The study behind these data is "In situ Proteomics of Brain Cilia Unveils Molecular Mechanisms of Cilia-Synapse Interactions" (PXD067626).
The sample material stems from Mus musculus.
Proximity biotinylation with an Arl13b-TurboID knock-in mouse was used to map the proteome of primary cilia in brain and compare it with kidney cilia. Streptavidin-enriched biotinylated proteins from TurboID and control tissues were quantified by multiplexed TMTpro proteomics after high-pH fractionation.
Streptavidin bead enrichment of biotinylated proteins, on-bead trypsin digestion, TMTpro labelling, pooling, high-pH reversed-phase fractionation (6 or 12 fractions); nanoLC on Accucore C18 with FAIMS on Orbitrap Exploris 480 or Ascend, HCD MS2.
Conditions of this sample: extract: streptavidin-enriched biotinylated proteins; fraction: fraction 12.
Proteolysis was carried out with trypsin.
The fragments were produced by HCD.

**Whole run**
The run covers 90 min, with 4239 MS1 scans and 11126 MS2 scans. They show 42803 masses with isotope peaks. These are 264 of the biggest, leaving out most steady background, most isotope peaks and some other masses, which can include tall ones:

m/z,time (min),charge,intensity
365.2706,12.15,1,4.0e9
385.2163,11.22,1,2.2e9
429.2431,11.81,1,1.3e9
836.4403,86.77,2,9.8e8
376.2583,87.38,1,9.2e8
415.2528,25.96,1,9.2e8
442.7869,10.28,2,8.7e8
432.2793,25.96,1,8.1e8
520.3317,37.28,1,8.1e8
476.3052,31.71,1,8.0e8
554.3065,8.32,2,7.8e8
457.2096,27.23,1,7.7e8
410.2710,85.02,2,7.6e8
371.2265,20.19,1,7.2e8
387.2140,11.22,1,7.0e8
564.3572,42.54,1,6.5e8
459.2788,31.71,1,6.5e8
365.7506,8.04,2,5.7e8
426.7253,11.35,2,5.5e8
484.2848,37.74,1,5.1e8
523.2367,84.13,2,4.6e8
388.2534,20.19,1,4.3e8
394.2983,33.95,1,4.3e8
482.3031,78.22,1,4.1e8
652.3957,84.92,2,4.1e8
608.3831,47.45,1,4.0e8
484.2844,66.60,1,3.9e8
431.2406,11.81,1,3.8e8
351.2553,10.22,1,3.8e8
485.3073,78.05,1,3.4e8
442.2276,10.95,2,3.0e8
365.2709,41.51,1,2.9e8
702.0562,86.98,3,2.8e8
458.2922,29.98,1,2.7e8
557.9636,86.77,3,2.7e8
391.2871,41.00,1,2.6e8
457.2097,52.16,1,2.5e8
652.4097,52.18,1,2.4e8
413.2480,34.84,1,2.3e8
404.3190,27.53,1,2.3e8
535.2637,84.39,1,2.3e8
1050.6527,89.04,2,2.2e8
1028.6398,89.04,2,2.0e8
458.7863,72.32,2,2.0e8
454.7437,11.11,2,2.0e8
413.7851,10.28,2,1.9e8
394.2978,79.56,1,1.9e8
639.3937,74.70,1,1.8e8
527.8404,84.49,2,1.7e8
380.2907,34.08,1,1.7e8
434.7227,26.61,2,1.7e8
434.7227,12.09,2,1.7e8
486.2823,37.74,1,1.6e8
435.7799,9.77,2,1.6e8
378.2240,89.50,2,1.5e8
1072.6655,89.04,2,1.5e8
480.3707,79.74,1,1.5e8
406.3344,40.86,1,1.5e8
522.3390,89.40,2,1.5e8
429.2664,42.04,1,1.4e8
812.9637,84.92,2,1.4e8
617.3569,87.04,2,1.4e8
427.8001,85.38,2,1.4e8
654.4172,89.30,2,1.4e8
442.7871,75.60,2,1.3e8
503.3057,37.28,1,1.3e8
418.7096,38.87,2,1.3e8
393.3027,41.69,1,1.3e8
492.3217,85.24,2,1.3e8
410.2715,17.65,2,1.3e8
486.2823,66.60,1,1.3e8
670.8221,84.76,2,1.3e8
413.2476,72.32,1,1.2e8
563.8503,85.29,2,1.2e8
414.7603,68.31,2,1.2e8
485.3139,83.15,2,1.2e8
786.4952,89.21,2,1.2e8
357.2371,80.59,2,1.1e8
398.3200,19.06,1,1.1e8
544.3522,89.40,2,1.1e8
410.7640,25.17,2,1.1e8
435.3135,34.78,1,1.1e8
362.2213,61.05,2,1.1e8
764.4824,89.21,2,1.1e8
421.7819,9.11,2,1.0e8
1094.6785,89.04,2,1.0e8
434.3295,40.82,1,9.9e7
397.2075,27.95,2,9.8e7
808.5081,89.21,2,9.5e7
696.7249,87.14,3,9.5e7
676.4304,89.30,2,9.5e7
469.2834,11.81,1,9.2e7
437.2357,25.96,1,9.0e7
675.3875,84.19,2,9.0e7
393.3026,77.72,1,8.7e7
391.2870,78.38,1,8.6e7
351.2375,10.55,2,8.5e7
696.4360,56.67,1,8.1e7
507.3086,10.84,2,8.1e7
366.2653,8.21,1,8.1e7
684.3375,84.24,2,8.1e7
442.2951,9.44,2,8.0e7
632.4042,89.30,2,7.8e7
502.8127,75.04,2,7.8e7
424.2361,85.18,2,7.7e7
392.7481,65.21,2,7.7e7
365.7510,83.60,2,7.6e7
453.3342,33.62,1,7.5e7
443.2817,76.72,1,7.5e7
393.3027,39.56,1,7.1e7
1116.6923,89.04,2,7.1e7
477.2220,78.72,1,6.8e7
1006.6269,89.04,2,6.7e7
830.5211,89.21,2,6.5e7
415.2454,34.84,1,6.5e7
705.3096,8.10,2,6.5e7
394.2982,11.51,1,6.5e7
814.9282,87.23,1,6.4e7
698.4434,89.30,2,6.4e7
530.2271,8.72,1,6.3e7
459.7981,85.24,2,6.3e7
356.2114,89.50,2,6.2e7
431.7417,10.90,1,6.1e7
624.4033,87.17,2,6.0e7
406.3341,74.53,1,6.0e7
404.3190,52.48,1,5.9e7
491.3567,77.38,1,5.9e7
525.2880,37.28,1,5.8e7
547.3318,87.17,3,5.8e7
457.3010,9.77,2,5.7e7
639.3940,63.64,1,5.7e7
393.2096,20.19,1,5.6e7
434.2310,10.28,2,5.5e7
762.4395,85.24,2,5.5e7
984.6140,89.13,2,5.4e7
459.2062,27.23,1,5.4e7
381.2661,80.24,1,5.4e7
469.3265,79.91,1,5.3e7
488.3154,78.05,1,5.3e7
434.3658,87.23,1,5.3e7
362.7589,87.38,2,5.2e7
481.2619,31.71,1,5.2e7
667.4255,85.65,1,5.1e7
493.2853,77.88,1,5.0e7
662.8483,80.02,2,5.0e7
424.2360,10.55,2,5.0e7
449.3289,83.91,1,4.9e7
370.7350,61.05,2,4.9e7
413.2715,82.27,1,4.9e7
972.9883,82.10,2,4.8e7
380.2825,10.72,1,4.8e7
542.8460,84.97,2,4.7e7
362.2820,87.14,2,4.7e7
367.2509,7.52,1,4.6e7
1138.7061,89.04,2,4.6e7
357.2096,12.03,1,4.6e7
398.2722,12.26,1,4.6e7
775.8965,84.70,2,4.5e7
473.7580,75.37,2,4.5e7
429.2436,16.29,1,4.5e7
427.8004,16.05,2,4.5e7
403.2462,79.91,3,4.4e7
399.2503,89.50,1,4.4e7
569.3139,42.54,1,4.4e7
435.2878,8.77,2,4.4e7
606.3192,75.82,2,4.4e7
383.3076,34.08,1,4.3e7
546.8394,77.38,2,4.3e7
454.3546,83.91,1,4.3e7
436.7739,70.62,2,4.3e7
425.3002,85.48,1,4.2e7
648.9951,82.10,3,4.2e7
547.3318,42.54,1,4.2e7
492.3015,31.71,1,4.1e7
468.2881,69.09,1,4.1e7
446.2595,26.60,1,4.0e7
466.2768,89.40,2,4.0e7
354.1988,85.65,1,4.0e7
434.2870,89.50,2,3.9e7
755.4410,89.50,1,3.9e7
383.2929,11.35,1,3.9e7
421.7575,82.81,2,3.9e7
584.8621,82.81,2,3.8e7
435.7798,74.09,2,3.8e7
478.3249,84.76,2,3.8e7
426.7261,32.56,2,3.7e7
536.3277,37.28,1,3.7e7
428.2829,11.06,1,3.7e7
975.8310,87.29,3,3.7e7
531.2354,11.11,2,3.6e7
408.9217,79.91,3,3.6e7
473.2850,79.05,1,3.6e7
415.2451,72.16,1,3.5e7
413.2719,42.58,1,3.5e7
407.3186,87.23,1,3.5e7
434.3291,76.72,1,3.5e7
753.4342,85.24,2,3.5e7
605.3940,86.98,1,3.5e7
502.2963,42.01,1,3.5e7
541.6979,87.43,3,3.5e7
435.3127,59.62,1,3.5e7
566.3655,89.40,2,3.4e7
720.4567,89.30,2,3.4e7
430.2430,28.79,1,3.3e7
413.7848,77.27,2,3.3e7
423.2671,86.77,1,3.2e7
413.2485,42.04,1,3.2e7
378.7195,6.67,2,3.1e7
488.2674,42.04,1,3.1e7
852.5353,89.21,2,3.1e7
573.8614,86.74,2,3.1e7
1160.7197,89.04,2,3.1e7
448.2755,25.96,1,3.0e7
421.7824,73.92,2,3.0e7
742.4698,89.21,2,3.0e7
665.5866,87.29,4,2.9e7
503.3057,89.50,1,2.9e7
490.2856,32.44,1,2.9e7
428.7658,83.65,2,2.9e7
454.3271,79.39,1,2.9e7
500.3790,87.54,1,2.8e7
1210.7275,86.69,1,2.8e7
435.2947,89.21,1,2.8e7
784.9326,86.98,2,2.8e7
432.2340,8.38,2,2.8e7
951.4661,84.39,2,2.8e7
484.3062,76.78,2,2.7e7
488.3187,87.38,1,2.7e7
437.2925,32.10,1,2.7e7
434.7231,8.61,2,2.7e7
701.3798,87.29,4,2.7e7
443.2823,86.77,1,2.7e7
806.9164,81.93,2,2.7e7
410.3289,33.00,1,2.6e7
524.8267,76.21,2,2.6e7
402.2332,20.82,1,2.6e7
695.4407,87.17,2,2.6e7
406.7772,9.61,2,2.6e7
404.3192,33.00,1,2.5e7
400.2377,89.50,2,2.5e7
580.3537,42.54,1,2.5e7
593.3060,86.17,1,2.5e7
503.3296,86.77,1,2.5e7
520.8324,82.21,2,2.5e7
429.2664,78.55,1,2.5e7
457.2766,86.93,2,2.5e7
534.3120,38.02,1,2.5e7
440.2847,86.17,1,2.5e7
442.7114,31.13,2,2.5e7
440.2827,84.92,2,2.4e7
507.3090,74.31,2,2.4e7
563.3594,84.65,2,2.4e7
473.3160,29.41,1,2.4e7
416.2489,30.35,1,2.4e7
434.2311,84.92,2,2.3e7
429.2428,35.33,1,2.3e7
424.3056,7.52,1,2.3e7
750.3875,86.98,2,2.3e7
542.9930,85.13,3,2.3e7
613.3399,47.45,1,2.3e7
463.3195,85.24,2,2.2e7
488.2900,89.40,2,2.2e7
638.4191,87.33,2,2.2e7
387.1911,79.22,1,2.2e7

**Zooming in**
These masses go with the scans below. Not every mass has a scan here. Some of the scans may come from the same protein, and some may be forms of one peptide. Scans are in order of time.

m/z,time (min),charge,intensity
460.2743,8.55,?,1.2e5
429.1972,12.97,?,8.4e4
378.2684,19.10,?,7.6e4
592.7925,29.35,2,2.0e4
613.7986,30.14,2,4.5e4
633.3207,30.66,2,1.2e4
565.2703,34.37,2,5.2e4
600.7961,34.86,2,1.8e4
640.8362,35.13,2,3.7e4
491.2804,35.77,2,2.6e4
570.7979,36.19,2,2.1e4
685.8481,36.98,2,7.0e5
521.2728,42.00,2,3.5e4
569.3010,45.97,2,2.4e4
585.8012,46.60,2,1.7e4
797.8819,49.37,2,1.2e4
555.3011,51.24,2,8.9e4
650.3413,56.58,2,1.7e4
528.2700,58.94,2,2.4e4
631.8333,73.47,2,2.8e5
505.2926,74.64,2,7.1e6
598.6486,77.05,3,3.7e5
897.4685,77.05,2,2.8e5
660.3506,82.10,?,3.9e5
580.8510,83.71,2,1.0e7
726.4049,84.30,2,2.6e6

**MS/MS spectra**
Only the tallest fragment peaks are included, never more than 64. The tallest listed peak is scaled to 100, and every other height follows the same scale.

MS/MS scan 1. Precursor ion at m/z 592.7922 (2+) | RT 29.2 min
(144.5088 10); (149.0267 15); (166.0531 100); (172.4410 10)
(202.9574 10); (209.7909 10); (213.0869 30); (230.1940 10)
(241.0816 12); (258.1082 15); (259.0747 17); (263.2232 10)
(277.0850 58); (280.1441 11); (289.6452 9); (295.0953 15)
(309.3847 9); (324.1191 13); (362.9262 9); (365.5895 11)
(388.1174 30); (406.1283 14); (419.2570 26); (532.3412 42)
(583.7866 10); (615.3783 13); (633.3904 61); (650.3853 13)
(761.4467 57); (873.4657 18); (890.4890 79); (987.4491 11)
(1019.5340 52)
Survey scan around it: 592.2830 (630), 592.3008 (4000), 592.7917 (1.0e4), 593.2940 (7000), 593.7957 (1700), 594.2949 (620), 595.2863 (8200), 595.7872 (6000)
Fragment ions: y1 +M(ox) 166.0531 | y2 +E 295.0953 | b1 +(tmtpro)-N 419.2570 | b2 +L 532.3412 | b3 +T 633.3904 | b4 +Q 761.4467 | b5 +E 890.4890 | b6 +E 1019.5340 | y2-H2O 277.0850 | y3-H2O 406.1283 | b3-H2O 615.3783 | b5-NH3 873.4657 | prec-H2O^2 583.7866 | int QE 258.1082
Match: (tmtpro)-NLTQEEM(ox)
Certainty: 99%

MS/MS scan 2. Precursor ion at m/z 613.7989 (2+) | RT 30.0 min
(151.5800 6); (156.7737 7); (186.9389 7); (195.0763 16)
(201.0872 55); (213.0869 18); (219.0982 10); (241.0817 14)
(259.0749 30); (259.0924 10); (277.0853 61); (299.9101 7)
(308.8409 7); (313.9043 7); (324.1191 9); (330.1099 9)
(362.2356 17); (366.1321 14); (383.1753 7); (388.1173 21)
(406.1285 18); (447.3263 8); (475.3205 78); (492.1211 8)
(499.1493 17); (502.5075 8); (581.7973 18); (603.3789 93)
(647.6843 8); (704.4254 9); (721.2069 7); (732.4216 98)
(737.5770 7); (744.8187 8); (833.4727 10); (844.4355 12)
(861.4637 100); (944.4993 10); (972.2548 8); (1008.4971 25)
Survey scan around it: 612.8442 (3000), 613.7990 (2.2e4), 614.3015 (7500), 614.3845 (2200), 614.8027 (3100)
Fragment ions: y2 +EA 219.0982 | y3 +M(ox) 366.1321 | b1 +(tmtpro)-G 362.2356 | b2 +I 475.3205 | b3 +Q 603.3789 | b4 +E 732.4216 | b5 +E 861.4637 | b6 +M(ox) 1008.4971 | y2-H2O 201.0872 | b5-NH3 844.4355 | b6-CH4SO 944.4993 | a2 447.3263 | a4 704.4254 | a5 833.4727 | prec-CH4SO^2 581.7973 | int EE-H2O 241.0817 | int EM(ox)-H2O 259.0749 | int EE 259.0924 | int EM(ox) 277.0853 | int EEM(ox)-H2O 388.1173 | int EEM(ox) 406.1285
Match: (tmtpro)-GIQEEM(ox)EA
Certainty: 99%

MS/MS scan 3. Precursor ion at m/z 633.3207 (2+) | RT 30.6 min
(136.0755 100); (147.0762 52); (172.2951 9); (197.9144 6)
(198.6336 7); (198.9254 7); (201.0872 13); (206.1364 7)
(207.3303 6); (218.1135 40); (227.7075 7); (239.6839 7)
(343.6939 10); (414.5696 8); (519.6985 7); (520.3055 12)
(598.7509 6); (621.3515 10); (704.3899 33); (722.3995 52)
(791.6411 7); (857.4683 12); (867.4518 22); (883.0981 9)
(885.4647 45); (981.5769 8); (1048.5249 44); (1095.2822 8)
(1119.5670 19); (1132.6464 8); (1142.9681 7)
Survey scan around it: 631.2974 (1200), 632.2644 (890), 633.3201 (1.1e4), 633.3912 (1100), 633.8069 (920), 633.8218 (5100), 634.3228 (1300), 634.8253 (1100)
Fragment ions: y1 +Q 147.0762 | y2 +A 218.1135 | b2 +(tmtpro)-SQ 520.3055 | b3 +T 621.3515 | b4 +T 722.3995 | b5 +Y 885.4647 | b6 +Y 1048.5249 | b7 +A 1119.5670 | y2-NH3 201.0872 | b4-H2O 704.3899 | b5-H2O 867.4518 | a5 857.4683 | Imm-Y 136.0755
Match: (tmtpro)-SQTTYYAQ
Certainty: 99%

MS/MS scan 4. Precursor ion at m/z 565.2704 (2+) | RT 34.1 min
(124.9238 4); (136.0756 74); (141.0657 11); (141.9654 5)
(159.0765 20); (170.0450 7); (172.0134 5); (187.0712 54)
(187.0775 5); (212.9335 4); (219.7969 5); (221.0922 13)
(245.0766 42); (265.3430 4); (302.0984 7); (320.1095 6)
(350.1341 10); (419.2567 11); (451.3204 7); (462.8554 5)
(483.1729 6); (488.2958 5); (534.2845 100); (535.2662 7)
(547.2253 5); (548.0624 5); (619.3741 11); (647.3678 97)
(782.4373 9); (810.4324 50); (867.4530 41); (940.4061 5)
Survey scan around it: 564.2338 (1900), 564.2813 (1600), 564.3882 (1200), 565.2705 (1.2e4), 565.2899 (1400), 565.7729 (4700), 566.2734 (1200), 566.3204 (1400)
Fragment ions: y3 +GED 320.1095 | y4 +Y 483.1729 | b1 +(tmtpro)-N 419.2567 | b2 +D 534.2845 | b3 +I 647.3678 | b4 +Y 810.4324 | b5 +G 867.4530 | y2-H2O 245.0766 | y3-H2O 302.0984 | a3 619.3741 | a4 782.4373 | int GE-CO 159.0765 | int GE 187.0712 | int YG 221.0922 | int YGE 350.1341 | Imm-Y 136.0756
Match: (tmtpro)-NDIYGED
Certainty: 95%

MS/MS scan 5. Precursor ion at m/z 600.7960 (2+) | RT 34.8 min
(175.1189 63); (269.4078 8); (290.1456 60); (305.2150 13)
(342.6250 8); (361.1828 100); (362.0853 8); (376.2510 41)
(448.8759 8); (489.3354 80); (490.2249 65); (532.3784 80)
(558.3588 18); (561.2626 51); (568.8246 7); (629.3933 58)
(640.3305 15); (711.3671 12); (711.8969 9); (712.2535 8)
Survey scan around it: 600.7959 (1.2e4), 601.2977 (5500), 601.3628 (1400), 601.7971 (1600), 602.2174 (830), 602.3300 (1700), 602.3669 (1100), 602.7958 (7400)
Fragment ions: y1 +R 175.1189 | y2 +D 290.1456 | y3 +A 361.1828 | y4 +E 490.2249 | y5 +A 561.2626 | y6 +C(triox) 712.2535 | b1 +(tmtpro)-A 376.2510 | b2 +L 489.3354 | b3 +C(triox) 640.3305 | b4 +A 711.3671 | whole tag 305.2150
Match: (tmtpro)-ALC(triox)AEADR
Certainty: 90%

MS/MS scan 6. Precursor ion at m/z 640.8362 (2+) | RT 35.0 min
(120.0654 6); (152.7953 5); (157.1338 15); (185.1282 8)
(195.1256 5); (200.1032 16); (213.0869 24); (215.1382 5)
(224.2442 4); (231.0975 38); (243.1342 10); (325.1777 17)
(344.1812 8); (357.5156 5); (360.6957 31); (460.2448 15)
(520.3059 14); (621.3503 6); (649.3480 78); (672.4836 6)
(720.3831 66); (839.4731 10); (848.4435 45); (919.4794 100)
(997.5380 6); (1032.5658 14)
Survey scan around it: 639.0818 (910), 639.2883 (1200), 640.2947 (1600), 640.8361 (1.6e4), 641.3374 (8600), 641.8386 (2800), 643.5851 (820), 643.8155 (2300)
Fragment ions: y1 +T 120.0654 | b2 +(tmtpro)-TN 520.3059 | b3 +E 649.3480 | b4 +A 720.3831 | b5 +Q 848.4435 | b6 +A 919.4794 | b7 +I 1032.5658 | y2-H2O 231.0975 | y3-H2O 344.1812 | a3 621.3503 | int AI-CO 157.1338 | int AI 185.1282 | int AQ 200.1032 | int IE-CO 215.1382 | int IE 243.1342
Match: (tmtpro)-TNEAQAIET
Certainty: 99%

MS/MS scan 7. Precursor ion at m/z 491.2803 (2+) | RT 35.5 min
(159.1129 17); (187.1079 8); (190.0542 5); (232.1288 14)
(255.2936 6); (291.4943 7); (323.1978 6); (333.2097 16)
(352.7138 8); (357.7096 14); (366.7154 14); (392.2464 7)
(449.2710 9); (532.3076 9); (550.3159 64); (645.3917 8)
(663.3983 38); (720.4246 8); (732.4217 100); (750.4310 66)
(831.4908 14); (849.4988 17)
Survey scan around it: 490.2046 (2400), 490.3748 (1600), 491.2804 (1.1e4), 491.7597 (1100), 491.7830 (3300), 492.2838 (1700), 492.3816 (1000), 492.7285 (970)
Fragment ions: y2 +VN 232.1288 | b1 +(tmtpro)-S 392.2464 | b2 +G 449.2710 | b3 +T 550.3159 | b4 +I 663.3983 | b5 +S 750.4310 | b6 +V 849.4988 | b3-H2O 532.3076 | b4-H2O 645.3917 | b5-H2O 732.4217 | b6-H2O 831.4908 | int SV-CO 159.1129 | int SV 187.1079
Match: (tmtpro)-SGTISVN
Certainty: 99%

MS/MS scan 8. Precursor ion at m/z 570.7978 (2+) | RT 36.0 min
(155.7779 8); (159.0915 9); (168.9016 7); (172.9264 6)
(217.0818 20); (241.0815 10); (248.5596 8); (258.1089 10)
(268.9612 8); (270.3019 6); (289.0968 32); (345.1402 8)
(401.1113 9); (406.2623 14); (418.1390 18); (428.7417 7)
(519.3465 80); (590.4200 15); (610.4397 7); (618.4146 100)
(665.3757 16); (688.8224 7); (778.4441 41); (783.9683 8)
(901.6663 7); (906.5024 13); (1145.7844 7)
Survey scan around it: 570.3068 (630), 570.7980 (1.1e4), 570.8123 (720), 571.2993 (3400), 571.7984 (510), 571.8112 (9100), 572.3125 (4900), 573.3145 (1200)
Fragment ions: b1 +(tmtpro)-T 406.2623 | b2 +I 519.3465 | b3 +V 618.4146 | b4 +C(cam) 778.4441 | b5 +Q 906.5024 | y2-H2O 217.0818 | y3-H2O 345.1402 | a3 590.4200 | int QE 258.1089 | int C(cam)Q 289.0968 | int C(cam)QE 418.1390
Match: (tmtpro)-TIVC(cam)QES
Certainty: 95%

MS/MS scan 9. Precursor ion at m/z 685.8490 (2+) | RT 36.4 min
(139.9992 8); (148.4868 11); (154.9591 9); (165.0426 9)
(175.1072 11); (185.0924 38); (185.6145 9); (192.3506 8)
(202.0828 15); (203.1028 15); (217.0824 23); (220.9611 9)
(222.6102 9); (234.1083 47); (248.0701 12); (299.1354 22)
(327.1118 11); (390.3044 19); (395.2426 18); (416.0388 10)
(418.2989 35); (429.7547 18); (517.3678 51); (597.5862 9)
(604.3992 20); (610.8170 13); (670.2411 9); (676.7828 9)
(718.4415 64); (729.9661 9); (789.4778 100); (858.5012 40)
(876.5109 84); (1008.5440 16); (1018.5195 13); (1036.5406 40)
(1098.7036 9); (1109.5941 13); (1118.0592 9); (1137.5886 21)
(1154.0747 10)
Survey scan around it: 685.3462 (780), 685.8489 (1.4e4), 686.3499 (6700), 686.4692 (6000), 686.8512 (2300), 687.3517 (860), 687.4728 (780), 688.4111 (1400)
Fragment ions: y2 +TN 234.1083 | b1 +(tmtpro)-I 418.2989 | b2 +V 517.3678 | b3 +S 604.3992 | b4 +N 718.4415 | b5 +A 789.4778 | b6 +S 876.5109 | b7 +C(cam) 1036.5406 | b8 +T 1137.5886 | y2-NH3 217.0824 | b6-H2O 858.5012 | a1 390.3044 | a7 1008.5440 | a8 1109.5941 | int TT-CO 175.1072 | int TT-H2O 185.0924 | int SN 202.0828 | int TT 203.1028 | int SC(cam) 248.0701
Match: (tmtpro)-IVSNASC(cam)TTN
Certainty: 99%

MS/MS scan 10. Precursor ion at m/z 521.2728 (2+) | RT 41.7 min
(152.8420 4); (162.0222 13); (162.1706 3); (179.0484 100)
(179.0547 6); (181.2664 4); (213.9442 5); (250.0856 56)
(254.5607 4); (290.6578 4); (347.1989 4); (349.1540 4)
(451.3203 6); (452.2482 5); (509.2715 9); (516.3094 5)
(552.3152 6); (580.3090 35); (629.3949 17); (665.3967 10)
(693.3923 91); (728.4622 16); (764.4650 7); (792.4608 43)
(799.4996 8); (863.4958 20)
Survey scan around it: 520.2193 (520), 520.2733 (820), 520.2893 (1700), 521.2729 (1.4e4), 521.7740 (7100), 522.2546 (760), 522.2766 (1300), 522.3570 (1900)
Fragment ions: y1 +C(cam) 179.0484 | y2 +A 250.0856 | y3 +V 349.1540 | b1 +(tmtpro)-M(ox) 452.2482 | b4 +VAA 693.3923 | b5 +V 792.4608 | b6 +A 863.4958 | b4-CH4SO 629.3949 | b5-CH4SO 728.4622 | b6-CH4SO 799.4996 | a4 665.3967 | a5 764.4650
Match: (tmtpro)-M(ox)VAAVAC(cam)
Certainty: 98%

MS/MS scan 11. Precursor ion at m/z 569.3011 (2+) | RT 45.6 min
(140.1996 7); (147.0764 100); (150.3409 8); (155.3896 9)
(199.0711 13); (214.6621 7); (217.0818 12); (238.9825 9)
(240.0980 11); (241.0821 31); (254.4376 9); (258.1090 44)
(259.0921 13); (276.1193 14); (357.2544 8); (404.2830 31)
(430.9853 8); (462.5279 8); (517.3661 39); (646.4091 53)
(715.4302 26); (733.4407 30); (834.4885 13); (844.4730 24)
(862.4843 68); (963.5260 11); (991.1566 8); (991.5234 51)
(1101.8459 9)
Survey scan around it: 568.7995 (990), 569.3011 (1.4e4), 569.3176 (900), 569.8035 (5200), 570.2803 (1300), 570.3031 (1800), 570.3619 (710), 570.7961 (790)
Fragment ions: y1 +Q 147.0764 | y2 +E 276.1193 | b1 +(tmtpro)-V 404.2830 | b2 +L 517.3661 | b3 +E 646.4091 | b4 +S 733.4407 | b5 +E 862.4843 | b6 +E 991.5234 | y2-H2O 258.1090 | y2-NH3 259.0921 | b4-H2O 715.4302 | b5-H2O 844.4730 | a5 834.4885 | a6 963.5260 | int ES-H2O 199.0711 | int ES 217.0818
Match: (tmtpro)-VLESEEQ
Certainty: 99%

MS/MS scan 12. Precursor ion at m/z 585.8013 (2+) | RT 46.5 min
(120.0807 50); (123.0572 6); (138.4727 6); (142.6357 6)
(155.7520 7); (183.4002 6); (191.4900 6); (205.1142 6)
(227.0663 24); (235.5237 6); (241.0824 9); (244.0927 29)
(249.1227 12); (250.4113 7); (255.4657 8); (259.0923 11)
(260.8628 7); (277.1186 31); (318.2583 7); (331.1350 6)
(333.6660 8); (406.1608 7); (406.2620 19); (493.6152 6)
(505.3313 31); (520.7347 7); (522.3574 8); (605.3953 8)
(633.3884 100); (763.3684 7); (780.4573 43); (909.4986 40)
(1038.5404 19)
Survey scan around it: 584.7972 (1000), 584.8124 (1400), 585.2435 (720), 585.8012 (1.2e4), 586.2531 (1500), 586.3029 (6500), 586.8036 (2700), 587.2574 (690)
Fragment ions: b1 +(tmtpro)-T 406.2620 | b2 +V 505.3313 | b3 +Q 633.3884 | b4 +F 780.4573 | b5 +E 909.4986 | b6 +E 1038.5404 | y2-H2O 244.0927 | a3 605.3953 | int EE-H2O 241.0824 | int FE-CO 249.1227 | int EE 259.0923 | int FE 277.1186 | int FEE 406.1608 | Imm-F 120.0807
Match: (tmtpro)-TVQFEEN
Certainty: 98%

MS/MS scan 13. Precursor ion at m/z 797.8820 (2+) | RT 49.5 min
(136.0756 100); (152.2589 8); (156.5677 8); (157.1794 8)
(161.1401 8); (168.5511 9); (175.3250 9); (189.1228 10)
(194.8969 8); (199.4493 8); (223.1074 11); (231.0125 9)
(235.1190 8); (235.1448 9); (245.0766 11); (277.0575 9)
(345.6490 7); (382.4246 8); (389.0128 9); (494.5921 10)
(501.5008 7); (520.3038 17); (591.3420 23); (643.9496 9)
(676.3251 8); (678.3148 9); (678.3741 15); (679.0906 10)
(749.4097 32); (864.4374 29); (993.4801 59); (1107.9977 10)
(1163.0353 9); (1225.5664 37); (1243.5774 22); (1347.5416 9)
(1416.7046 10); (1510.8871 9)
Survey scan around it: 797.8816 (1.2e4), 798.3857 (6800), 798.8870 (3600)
Fragment ions: y2 +VA 189.1228 | b2 +(tmtpro)-SQ 520.3038 | b3 +A 591.3420 | b4 +S 678.3741 | b5 +A 749.4097 | b6 +D 864.4374 | b7 +E 993.4801 | b9 +YS 1243.5774 | b9-H2O 1225.5664 | int DE 245.0766 | Imm-Y 136.0756
Match: (tmtpro)-SQASADEYSYVA
Certainty: 99%

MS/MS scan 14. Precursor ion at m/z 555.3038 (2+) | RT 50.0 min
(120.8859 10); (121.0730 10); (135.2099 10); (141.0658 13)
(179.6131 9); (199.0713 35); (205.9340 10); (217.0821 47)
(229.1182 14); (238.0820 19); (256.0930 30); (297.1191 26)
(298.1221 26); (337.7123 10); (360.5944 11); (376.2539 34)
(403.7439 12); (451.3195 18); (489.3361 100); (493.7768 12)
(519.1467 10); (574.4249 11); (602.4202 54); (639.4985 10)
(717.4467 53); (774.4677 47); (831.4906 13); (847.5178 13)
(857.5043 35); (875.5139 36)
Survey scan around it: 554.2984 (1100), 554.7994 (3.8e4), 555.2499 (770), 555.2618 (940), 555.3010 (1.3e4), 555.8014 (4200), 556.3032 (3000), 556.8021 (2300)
Fragment ions: b1 +(tmtpro)-A 376.2539 | b2 +I 489.3361 | b3 +I 602.4202 | b4 +D 717.4467 | b5 +G 774.4677 | b6 +T 875.5139 | y2-H2O 217.0821 | b6-H2O 857.5043 | a3 574.4249 | a6 847.5178 | int ID 229.1182
Match: (tmtpro)-AIIDGTES
Certainty: 99%

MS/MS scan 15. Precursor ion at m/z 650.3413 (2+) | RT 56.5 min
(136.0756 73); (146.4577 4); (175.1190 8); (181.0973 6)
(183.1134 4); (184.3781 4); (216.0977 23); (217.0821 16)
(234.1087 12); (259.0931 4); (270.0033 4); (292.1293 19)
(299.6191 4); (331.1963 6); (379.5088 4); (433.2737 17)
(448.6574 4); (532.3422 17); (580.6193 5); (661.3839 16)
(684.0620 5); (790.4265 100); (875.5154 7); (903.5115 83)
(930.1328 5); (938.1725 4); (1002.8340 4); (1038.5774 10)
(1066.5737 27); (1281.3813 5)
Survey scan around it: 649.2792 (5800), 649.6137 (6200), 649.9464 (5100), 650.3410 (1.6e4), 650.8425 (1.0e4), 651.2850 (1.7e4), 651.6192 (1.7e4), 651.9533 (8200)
Fragment ions: y2 +QS 234.1087 | b1 +(tmtpro)-Q 433.2737 | b2 +V 532.3422 | b3 +E 661.3839 | b4 +E 790.4265 | b5 +L 903.5115 | b6 +Y 1066.5737 | y2-H2O 216.0977 | y2-NH3 217.0821 | a5 875.5154 | a6 1038.5774 | int EE 259.0931 | int YQ 292.1293 | Imm-Y 136.0756
Match: (tmtpro)-QVEELYQS
Certainty: 99%

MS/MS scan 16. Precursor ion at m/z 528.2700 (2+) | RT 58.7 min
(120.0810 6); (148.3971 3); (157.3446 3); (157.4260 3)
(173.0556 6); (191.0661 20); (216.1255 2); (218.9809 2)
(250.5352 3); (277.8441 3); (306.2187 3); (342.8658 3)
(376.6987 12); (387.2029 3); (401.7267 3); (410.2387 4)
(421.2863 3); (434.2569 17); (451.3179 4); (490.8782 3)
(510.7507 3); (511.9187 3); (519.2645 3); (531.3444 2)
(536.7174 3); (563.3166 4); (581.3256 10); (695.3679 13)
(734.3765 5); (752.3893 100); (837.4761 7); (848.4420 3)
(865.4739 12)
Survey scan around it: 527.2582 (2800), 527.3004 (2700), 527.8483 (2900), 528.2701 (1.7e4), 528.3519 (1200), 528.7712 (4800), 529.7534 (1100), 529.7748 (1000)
Fragment ions: y2 +GD 191.0661 | b1 +(tmtpro)-E 434.2569 | b2 +F 581.3256 | b3 +N 695.3679 | b4 +G 752.3893 | b5 +L 865.4739 | y2-H2O 173.0556 | b2-H2O 563.3166 | b4-H2O 734.3765 | b5-NH3 848.4420 | a5 837.4761 | prec-H2O^2 519.2645 | Imm-F 120.0810
Match: (tmtpro)-EFNGLGD
Certainty: 98%

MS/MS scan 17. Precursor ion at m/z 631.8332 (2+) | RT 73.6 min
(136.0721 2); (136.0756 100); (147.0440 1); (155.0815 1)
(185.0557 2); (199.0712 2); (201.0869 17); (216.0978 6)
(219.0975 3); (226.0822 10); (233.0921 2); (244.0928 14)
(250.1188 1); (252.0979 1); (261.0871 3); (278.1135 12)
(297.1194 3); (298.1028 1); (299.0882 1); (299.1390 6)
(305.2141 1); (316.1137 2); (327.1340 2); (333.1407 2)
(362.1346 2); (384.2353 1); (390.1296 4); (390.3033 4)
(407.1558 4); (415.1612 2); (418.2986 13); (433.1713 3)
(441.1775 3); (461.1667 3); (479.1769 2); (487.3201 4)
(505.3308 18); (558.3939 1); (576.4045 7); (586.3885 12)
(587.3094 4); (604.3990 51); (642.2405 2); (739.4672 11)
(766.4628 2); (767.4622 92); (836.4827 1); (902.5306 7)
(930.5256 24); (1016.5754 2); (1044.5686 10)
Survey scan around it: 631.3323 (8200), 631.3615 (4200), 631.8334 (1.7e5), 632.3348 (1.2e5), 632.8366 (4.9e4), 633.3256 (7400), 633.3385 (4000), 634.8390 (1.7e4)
Fragment ions: y2 +EA 219.0975 | y3 +N 333.1407 | b1 +(tmtpro)-I 418.2986 | b2 +S 505.3308 | b3 +V 604.3990 | b4 +Y 767.4622 | b5 +Y 930.5256 | b6 +N 1044.5686 | y2-H2O 201.0869 | y3-NH3 316.1137 | y4-NH3 479.1769 | y5-NH3 642.2405 | b2-H2O 487.3201 | b3-H2O 586.3885 | a1 390.3033 | a3 576.4045 | a4 739.4672 | a5 902.5306 | a6 1016.5754 | int NE-CO 216.0978 | int NE-H2O 226.0822 | int NE 244.0928 | int YN-CO 250.1188 | int YN 278.1135 | int YY-CO 299.1390 | int YY 327.1340 | int YNE 407.1558 | int YYN 441.1775 | Imm-Y 136.0756 | whole tag 305.2141
Match: (tmtpro)-ISVYYNEA
Certainty: 99%

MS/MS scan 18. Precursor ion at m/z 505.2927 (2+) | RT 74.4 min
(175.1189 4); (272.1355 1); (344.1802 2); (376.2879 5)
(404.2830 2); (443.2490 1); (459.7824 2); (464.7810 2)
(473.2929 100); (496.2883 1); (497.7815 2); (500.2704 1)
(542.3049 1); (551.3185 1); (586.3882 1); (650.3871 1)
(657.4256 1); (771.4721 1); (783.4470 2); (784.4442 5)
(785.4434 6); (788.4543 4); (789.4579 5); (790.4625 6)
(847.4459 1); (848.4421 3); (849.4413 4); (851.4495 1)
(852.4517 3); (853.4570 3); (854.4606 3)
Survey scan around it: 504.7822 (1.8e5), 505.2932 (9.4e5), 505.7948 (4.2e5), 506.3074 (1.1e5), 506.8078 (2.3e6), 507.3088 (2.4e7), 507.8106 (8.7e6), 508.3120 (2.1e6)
Fragment ions: y1 +R 175.1189 | b1 +(tmtpro)-V 404.2830 | b2 +M(ox) 551.3185 | b3 +V 650.3871 | y3-NH3 272.1355 | y6-CH4SO 542.3049 | b3-CH4SO 586.3882 | b4-CH4SO 657.4256 | b6-CH4SO 771.4721 | a1 376.2879 | prec-CH4SO^2 473.2929 | prec-H2O^2 496.2883
Match: (tmtpro)-VM(ox)VAGGR
Certainty: 45%

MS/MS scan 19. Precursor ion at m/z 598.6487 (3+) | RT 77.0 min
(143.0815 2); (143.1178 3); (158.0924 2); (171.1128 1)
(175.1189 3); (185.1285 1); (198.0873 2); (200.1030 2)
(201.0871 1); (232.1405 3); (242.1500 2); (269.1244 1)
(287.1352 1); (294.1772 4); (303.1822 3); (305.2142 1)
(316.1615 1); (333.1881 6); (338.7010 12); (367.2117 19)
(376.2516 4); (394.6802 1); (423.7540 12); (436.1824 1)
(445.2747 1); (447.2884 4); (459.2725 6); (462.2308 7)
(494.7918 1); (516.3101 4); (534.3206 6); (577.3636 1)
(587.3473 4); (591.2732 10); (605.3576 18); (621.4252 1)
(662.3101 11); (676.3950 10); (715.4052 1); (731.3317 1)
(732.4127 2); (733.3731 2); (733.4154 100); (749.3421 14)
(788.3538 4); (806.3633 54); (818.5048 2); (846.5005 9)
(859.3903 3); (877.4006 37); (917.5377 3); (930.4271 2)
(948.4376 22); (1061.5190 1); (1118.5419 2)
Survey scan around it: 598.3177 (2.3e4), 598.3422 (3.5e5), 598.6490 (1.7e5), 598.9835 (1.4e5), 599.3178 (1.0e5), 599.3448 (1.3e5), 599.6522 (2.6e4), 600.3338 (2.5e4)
Fragment ions: y1 +R 175.1189 | y2 +G 232.1405 | y3 +T 333.1881 | y4 +E 462.2308 | y5 +E 591.2732 | y6 +A 662.3101 | y7 +S 749.3421 | y8 +G 806.3633 | y9 +A 877.4006 | y10 +A 948.4376 | y11 +L 1061.5190 | y12 +G 1118.5419 | b1 +(tmtpro)-A 376.2516 | b2 +A 447.2884 | b3 +S 534.3206 | b4 +A 605.3576 | b5 +A 676.3950 | b6 +G 733.4154 | b7 +L 846.5005 | b8 +A 917.5377 | y1-NH3 158.0924 | y3-NH3 316.1615 | y5-H2O^2 287.1352 | y7-H2O 731.3317 | y8-H2O 788.3538 | y8-H2O^2 394.6802 | y9-H2O 859.3903 | y10-H2O 930.4271 | b3-H2O 516.3101 | b4-H2O 587.3473 | b6-H2O 715.4052 | a4 577.3636 | a7 818.5048 | int AA 143.0815 | int GL-CO 143.1178 | int GL 171.1128 | int LA 185.1285 | int AAG 200.1030 | int AE 201.0871 | int AGL 242.1500 | whole tag 305.2142
Match: (tmtpro)-AASAAGLAAGSAEETGR
Certainty: 99%

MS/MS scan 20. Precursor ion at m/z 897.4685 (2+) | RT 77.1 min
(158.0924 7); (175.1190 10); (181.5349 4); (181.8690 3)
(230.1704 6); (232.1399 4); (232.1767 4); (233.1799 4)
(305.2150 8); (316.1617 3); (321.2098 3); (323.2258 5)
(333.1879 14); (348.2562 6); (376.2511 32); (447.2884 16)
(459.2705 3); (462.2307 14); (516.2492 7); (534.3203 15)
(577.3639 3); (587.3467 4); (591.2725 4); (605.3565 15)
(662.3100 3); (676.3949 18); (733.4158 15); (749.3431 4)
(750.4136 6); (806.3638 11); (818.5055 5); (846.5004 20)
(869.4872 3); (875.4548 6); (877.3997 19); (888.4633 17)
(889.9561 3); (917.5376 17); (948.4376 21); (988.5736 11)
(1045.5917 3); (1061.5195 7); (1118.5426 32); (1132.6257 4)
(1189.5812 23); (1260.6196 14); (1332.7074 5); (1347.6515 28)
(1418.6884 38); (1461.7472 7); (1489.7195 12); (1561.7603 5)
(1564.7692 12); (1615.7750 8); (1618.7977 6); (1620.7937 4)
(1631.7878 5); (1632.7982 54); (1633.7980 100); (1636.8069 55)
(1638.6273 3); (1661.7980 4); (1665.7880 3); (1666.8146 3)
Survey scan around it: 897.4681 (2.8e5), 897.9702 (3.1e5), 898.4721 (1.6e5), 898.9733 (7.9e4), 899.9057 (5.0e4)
Same neutral mass as scan 19, in a different charge state and at about the same time. Recurring here: that scan's y5, y6, y7, y8, y9, y10, y11 and y12.
Fragment ions: y1 +R 175.1190 | y2 +G 232.1399 | y3 +T 333.1879 | y4 +E 462.2307 | y5 +E 591.2725 | y6 +A 662.3100 | y7 +S 749.3431 | y8 +G 806.3638 | y9 +A 877.3997 | y10 +A 948.4376 | y11 +L 1061.5195 | y12 +G 1118.5426 | y13 +A 1189.5812 | y14 +A 1260.6196 | y15 +S 1347.6515 | y16 +A 1418.6884 | b1 +(tmtpro)-A 376.2511 | b2 +A 447.2884 | b3 +S 534.3203 | b4 +A 605.3565 | b5 +A 676.3949 | b6 +G 733.4158 | b7 +L 846.5004 | b8 +A 917.5376 | b9 +A 988.5736 | b10 +G 1045.5917 | b11 +S 1132.6257 | b13 +AE 1332.7074 | b14 +E 1461.7472 | y1-NH3 158.0924 | y3-NH3 316.1617 | b4-H2O 587.3467 | a1 348.2562 | a4 577.3639 | a7 818.5055 | prec-H2O^2 888.4633 | whole tag 305.2150
Match: (tmtpro)-AASAAGLAAGSAEETGR
Certainty: 99%

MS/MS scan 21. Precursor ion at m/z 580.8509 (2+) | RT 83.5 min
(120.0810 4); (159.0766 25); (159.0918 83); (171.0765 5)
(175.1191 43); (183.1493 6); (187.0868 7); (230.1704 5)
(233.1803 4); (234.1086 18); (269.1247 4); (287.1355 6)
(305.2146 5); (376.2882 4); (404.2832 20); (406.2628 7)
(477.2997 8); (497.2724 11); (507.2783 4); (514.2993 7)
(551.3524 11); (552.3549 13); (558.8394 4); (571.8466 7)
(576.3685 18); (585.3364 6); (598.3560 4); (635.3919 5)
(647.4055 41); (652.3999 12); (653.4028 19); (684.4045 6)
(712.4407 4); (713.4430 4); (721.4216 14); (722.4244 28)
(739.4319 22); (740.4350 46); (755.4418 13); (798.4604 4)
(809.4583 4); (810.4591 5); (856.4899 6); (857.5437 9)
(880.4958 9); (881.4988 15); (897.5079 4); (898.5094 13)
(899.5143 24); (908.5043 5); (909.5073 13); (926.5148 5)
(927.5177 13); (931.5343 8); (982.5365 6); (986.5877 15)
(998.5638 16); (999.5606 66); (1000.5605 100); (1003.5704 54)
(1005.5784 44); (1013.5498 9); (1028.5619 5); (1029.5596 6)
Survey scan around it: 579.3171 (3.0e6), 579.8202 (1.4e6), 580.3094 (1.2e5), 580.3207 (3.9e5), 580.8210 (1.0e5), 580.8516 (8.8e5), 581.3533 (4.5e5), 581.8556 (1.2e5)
Fragment ions: y1 +R 175.1191 | y4 +PIE 514.2993 | y5 +A 585.3364 | y6 +V 684.4045 | y7 +A 755.4418 | b1 +(tmtpro)-T 406.2628 | b2 +A 477.2997 | b3 +V 576.3685 | b4 +A 647.4055 | b6 +PI 857.5437 | b7 +E 986.5877 | y2-NH3 287.1355 | y4-NH3 497.2724 | prec-H2O^2 571.8466 | whole tag 305.2146
Match: (tmtpro)-TAVAPIER
Certainty: 99%

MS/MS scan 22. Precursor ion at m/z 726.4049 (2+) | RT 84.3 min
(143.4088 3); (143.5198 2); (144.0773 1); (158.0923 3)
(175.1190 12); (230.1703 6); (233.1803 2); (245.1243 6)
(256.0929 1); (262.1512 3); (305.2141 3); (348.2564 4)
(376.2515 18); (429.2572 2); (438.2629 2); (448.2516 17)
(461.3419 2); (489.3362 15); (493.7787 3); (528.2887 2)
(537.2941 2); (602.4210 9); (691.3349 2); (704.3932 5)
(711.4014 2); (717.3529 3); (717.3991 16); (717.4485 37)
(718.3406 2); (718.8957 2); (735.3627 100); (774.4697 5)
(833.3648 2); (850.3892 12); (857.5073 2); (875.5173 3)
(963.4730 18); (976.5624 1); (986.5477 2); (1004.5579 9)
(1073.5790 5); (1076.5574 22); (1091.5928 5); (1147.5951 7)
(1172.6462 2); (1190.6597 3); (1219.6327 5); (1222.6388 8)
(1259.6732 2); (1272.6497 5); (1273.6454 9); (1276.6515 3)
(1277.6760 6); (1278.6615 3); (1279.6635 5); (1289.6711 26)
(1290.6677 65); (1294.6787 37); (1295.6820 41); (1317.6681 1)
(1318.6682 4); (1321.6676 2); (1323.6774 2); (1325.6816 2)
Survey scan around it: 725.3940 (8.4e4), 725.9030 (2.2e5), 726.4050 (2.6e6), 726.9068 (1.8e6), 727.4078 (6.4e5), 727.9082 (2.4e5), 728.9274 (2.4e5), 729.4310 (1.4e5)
Against scan 14, this peptide measures about 342.20 Da heavier. Shared peaks include scan 14's b1, b2, b3, b4, b5 and b6.
Fragment ions: y1 +R 175.1190 | y2 +S 262.1512 | y4 +SV 448.2516 | y7 +GTE 735.3627 | y8 +D 850.3892 | y9 +I 963.4730 | y10 +I 1076.5574 | b1 +(tmtpro)-A 376.2515 | b2 +I 489.3362 | b3 +I 602.4210 | b4 +D 717.4485 | b5 +G 774.4697 | b6 +T 875.5173 | b7 +E 1004.5579 | b8 +S 1091.5928 | b9 +V 1190.6597 | y1-NH3 158.0923 | y2-NH3 245.1243 | y7-H2O 717.3529 | y7-NH3 718.3406 | y8-NH3 833.3648 | b6-H2O 857.5073 | b7-H2O 986.5477 | b8-H2O 1073.5790 | b9-H2O 1172.6462 | b10-H2O 1259.6732 | a1 348.2564 | a2 461.3419 | a7 976.5624 | prec-H2O^2 717.3991 | whole tag 305.2141
Match: (tmtpro)-AIIDGTESVSR
Certainty: 99%

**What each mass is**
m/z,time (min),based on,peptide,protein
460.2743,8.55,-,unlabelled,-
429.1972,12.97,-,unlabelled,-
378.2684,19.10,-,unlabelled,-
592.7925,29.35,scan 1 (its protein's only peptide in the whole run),(tmtpro)-NLTQEEM(ox),Eif3a (rests on one peptide)
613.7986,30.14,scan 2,(tmtpro)-GIQEEM(ox)EA,Dpysl2
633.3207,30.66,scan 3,(tmtpro)-SQTTYYAQ,Sh3glb2
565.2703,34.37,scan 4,(tmtpro)-NDIYGED,Gdi2
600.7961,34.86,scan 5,(tmtpro)-ALC(triox)AEADR,Sptan1
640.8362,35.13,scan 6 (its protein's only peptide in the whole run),(tmtpro)-TNEAQAIET,Ube2n (rests on one peptide)
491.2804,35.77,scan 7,(tmtpro)-SGTISVN,Nrxn1 (or a close relative)
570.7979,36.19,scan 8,(tmtpro)-TIVC(cam)QES,Lancl2
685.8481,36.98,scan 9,(tmtpro)-IVSNASC(cam)TTN,Gapdh (or a close relative)
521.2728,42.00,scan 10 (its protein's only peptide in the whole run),(tmtpro)-M(ox)VAAVAC(cam),Mccc2 (rests on one peptide)
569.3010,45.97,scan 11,(tmtpro)-VLESEEQ,Cul2
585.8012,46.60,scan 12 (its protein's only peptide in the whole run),(tmtpro)-TVQFEEN,Cct3 (rests on one peptide)
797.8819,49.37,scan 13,(tmtpro)-SQASADEYSYVA,Cul2
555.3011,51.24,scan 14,(tmtpro)-AIIDGTES,Ptprz1
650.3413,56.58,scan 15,(tmtpro)-QVEELYQS,Sptan1
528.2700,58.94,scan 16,(tmtpro)-EFNGLGD,Slc25a4
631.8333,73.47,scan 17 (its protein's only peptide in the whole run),(tmtpro)-ISVYYNEA,Tubb5 (or a close relative) (rests on one peptide)
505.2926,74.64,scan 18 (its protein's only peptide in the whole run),(tmtpro)-VM(ox)VAGGR (only a guess),"Flot1, if the peptide is right (rests on one peptide)"
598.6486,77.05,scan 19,(tmtpro)-AASAAGLAAGSAEETGR,Lancl2
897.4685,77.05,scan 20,(tmtpro)-AASAAGLAAGSAEETGR,Lancl2
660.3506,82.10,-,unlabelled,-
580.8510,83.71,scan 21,(tmtpro)-TAVAPIER,Slc25a4 (or a close relative)
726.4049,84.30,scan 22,(tmtpro)-AIIDGTESVSR,Ptprz1

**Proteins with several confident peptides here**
- Scans 5 and 15: 2 peptides of Spectrin alpha chain, non-erythrocytic 1 (Sptan1, P16546). These scans cover residues 313-320 and 1068-1075 of its 2472 residues.
- Scans 8, 19 and 20: 2 peptides of LanC-like protein 2 (Lancl2, Q9JJK2). These scans cover residues 33-49 and 184-190 of its 450 residues.
- Scans 11 and 13: 2 peptides of Cullin-2 (Cul2, Q9D4H8). These scans cover residues 76-82 and 734-745 of its 745 residues.
- Scans 14 and 22: 2 peptides of Receptor-type tyrosine-protein phosphatase zeta (Ptprz1, B9EKR1). These scans cover residues 195-205 of its 2312 residues.
- Scans 16 and 21: 2 peptides of ADP/ATP translocase 1 (Slc25a4, P48962). These scans cover residues 24-31 and 153-159 of its 298 residues. 1 of the peptides could also come from a close relative.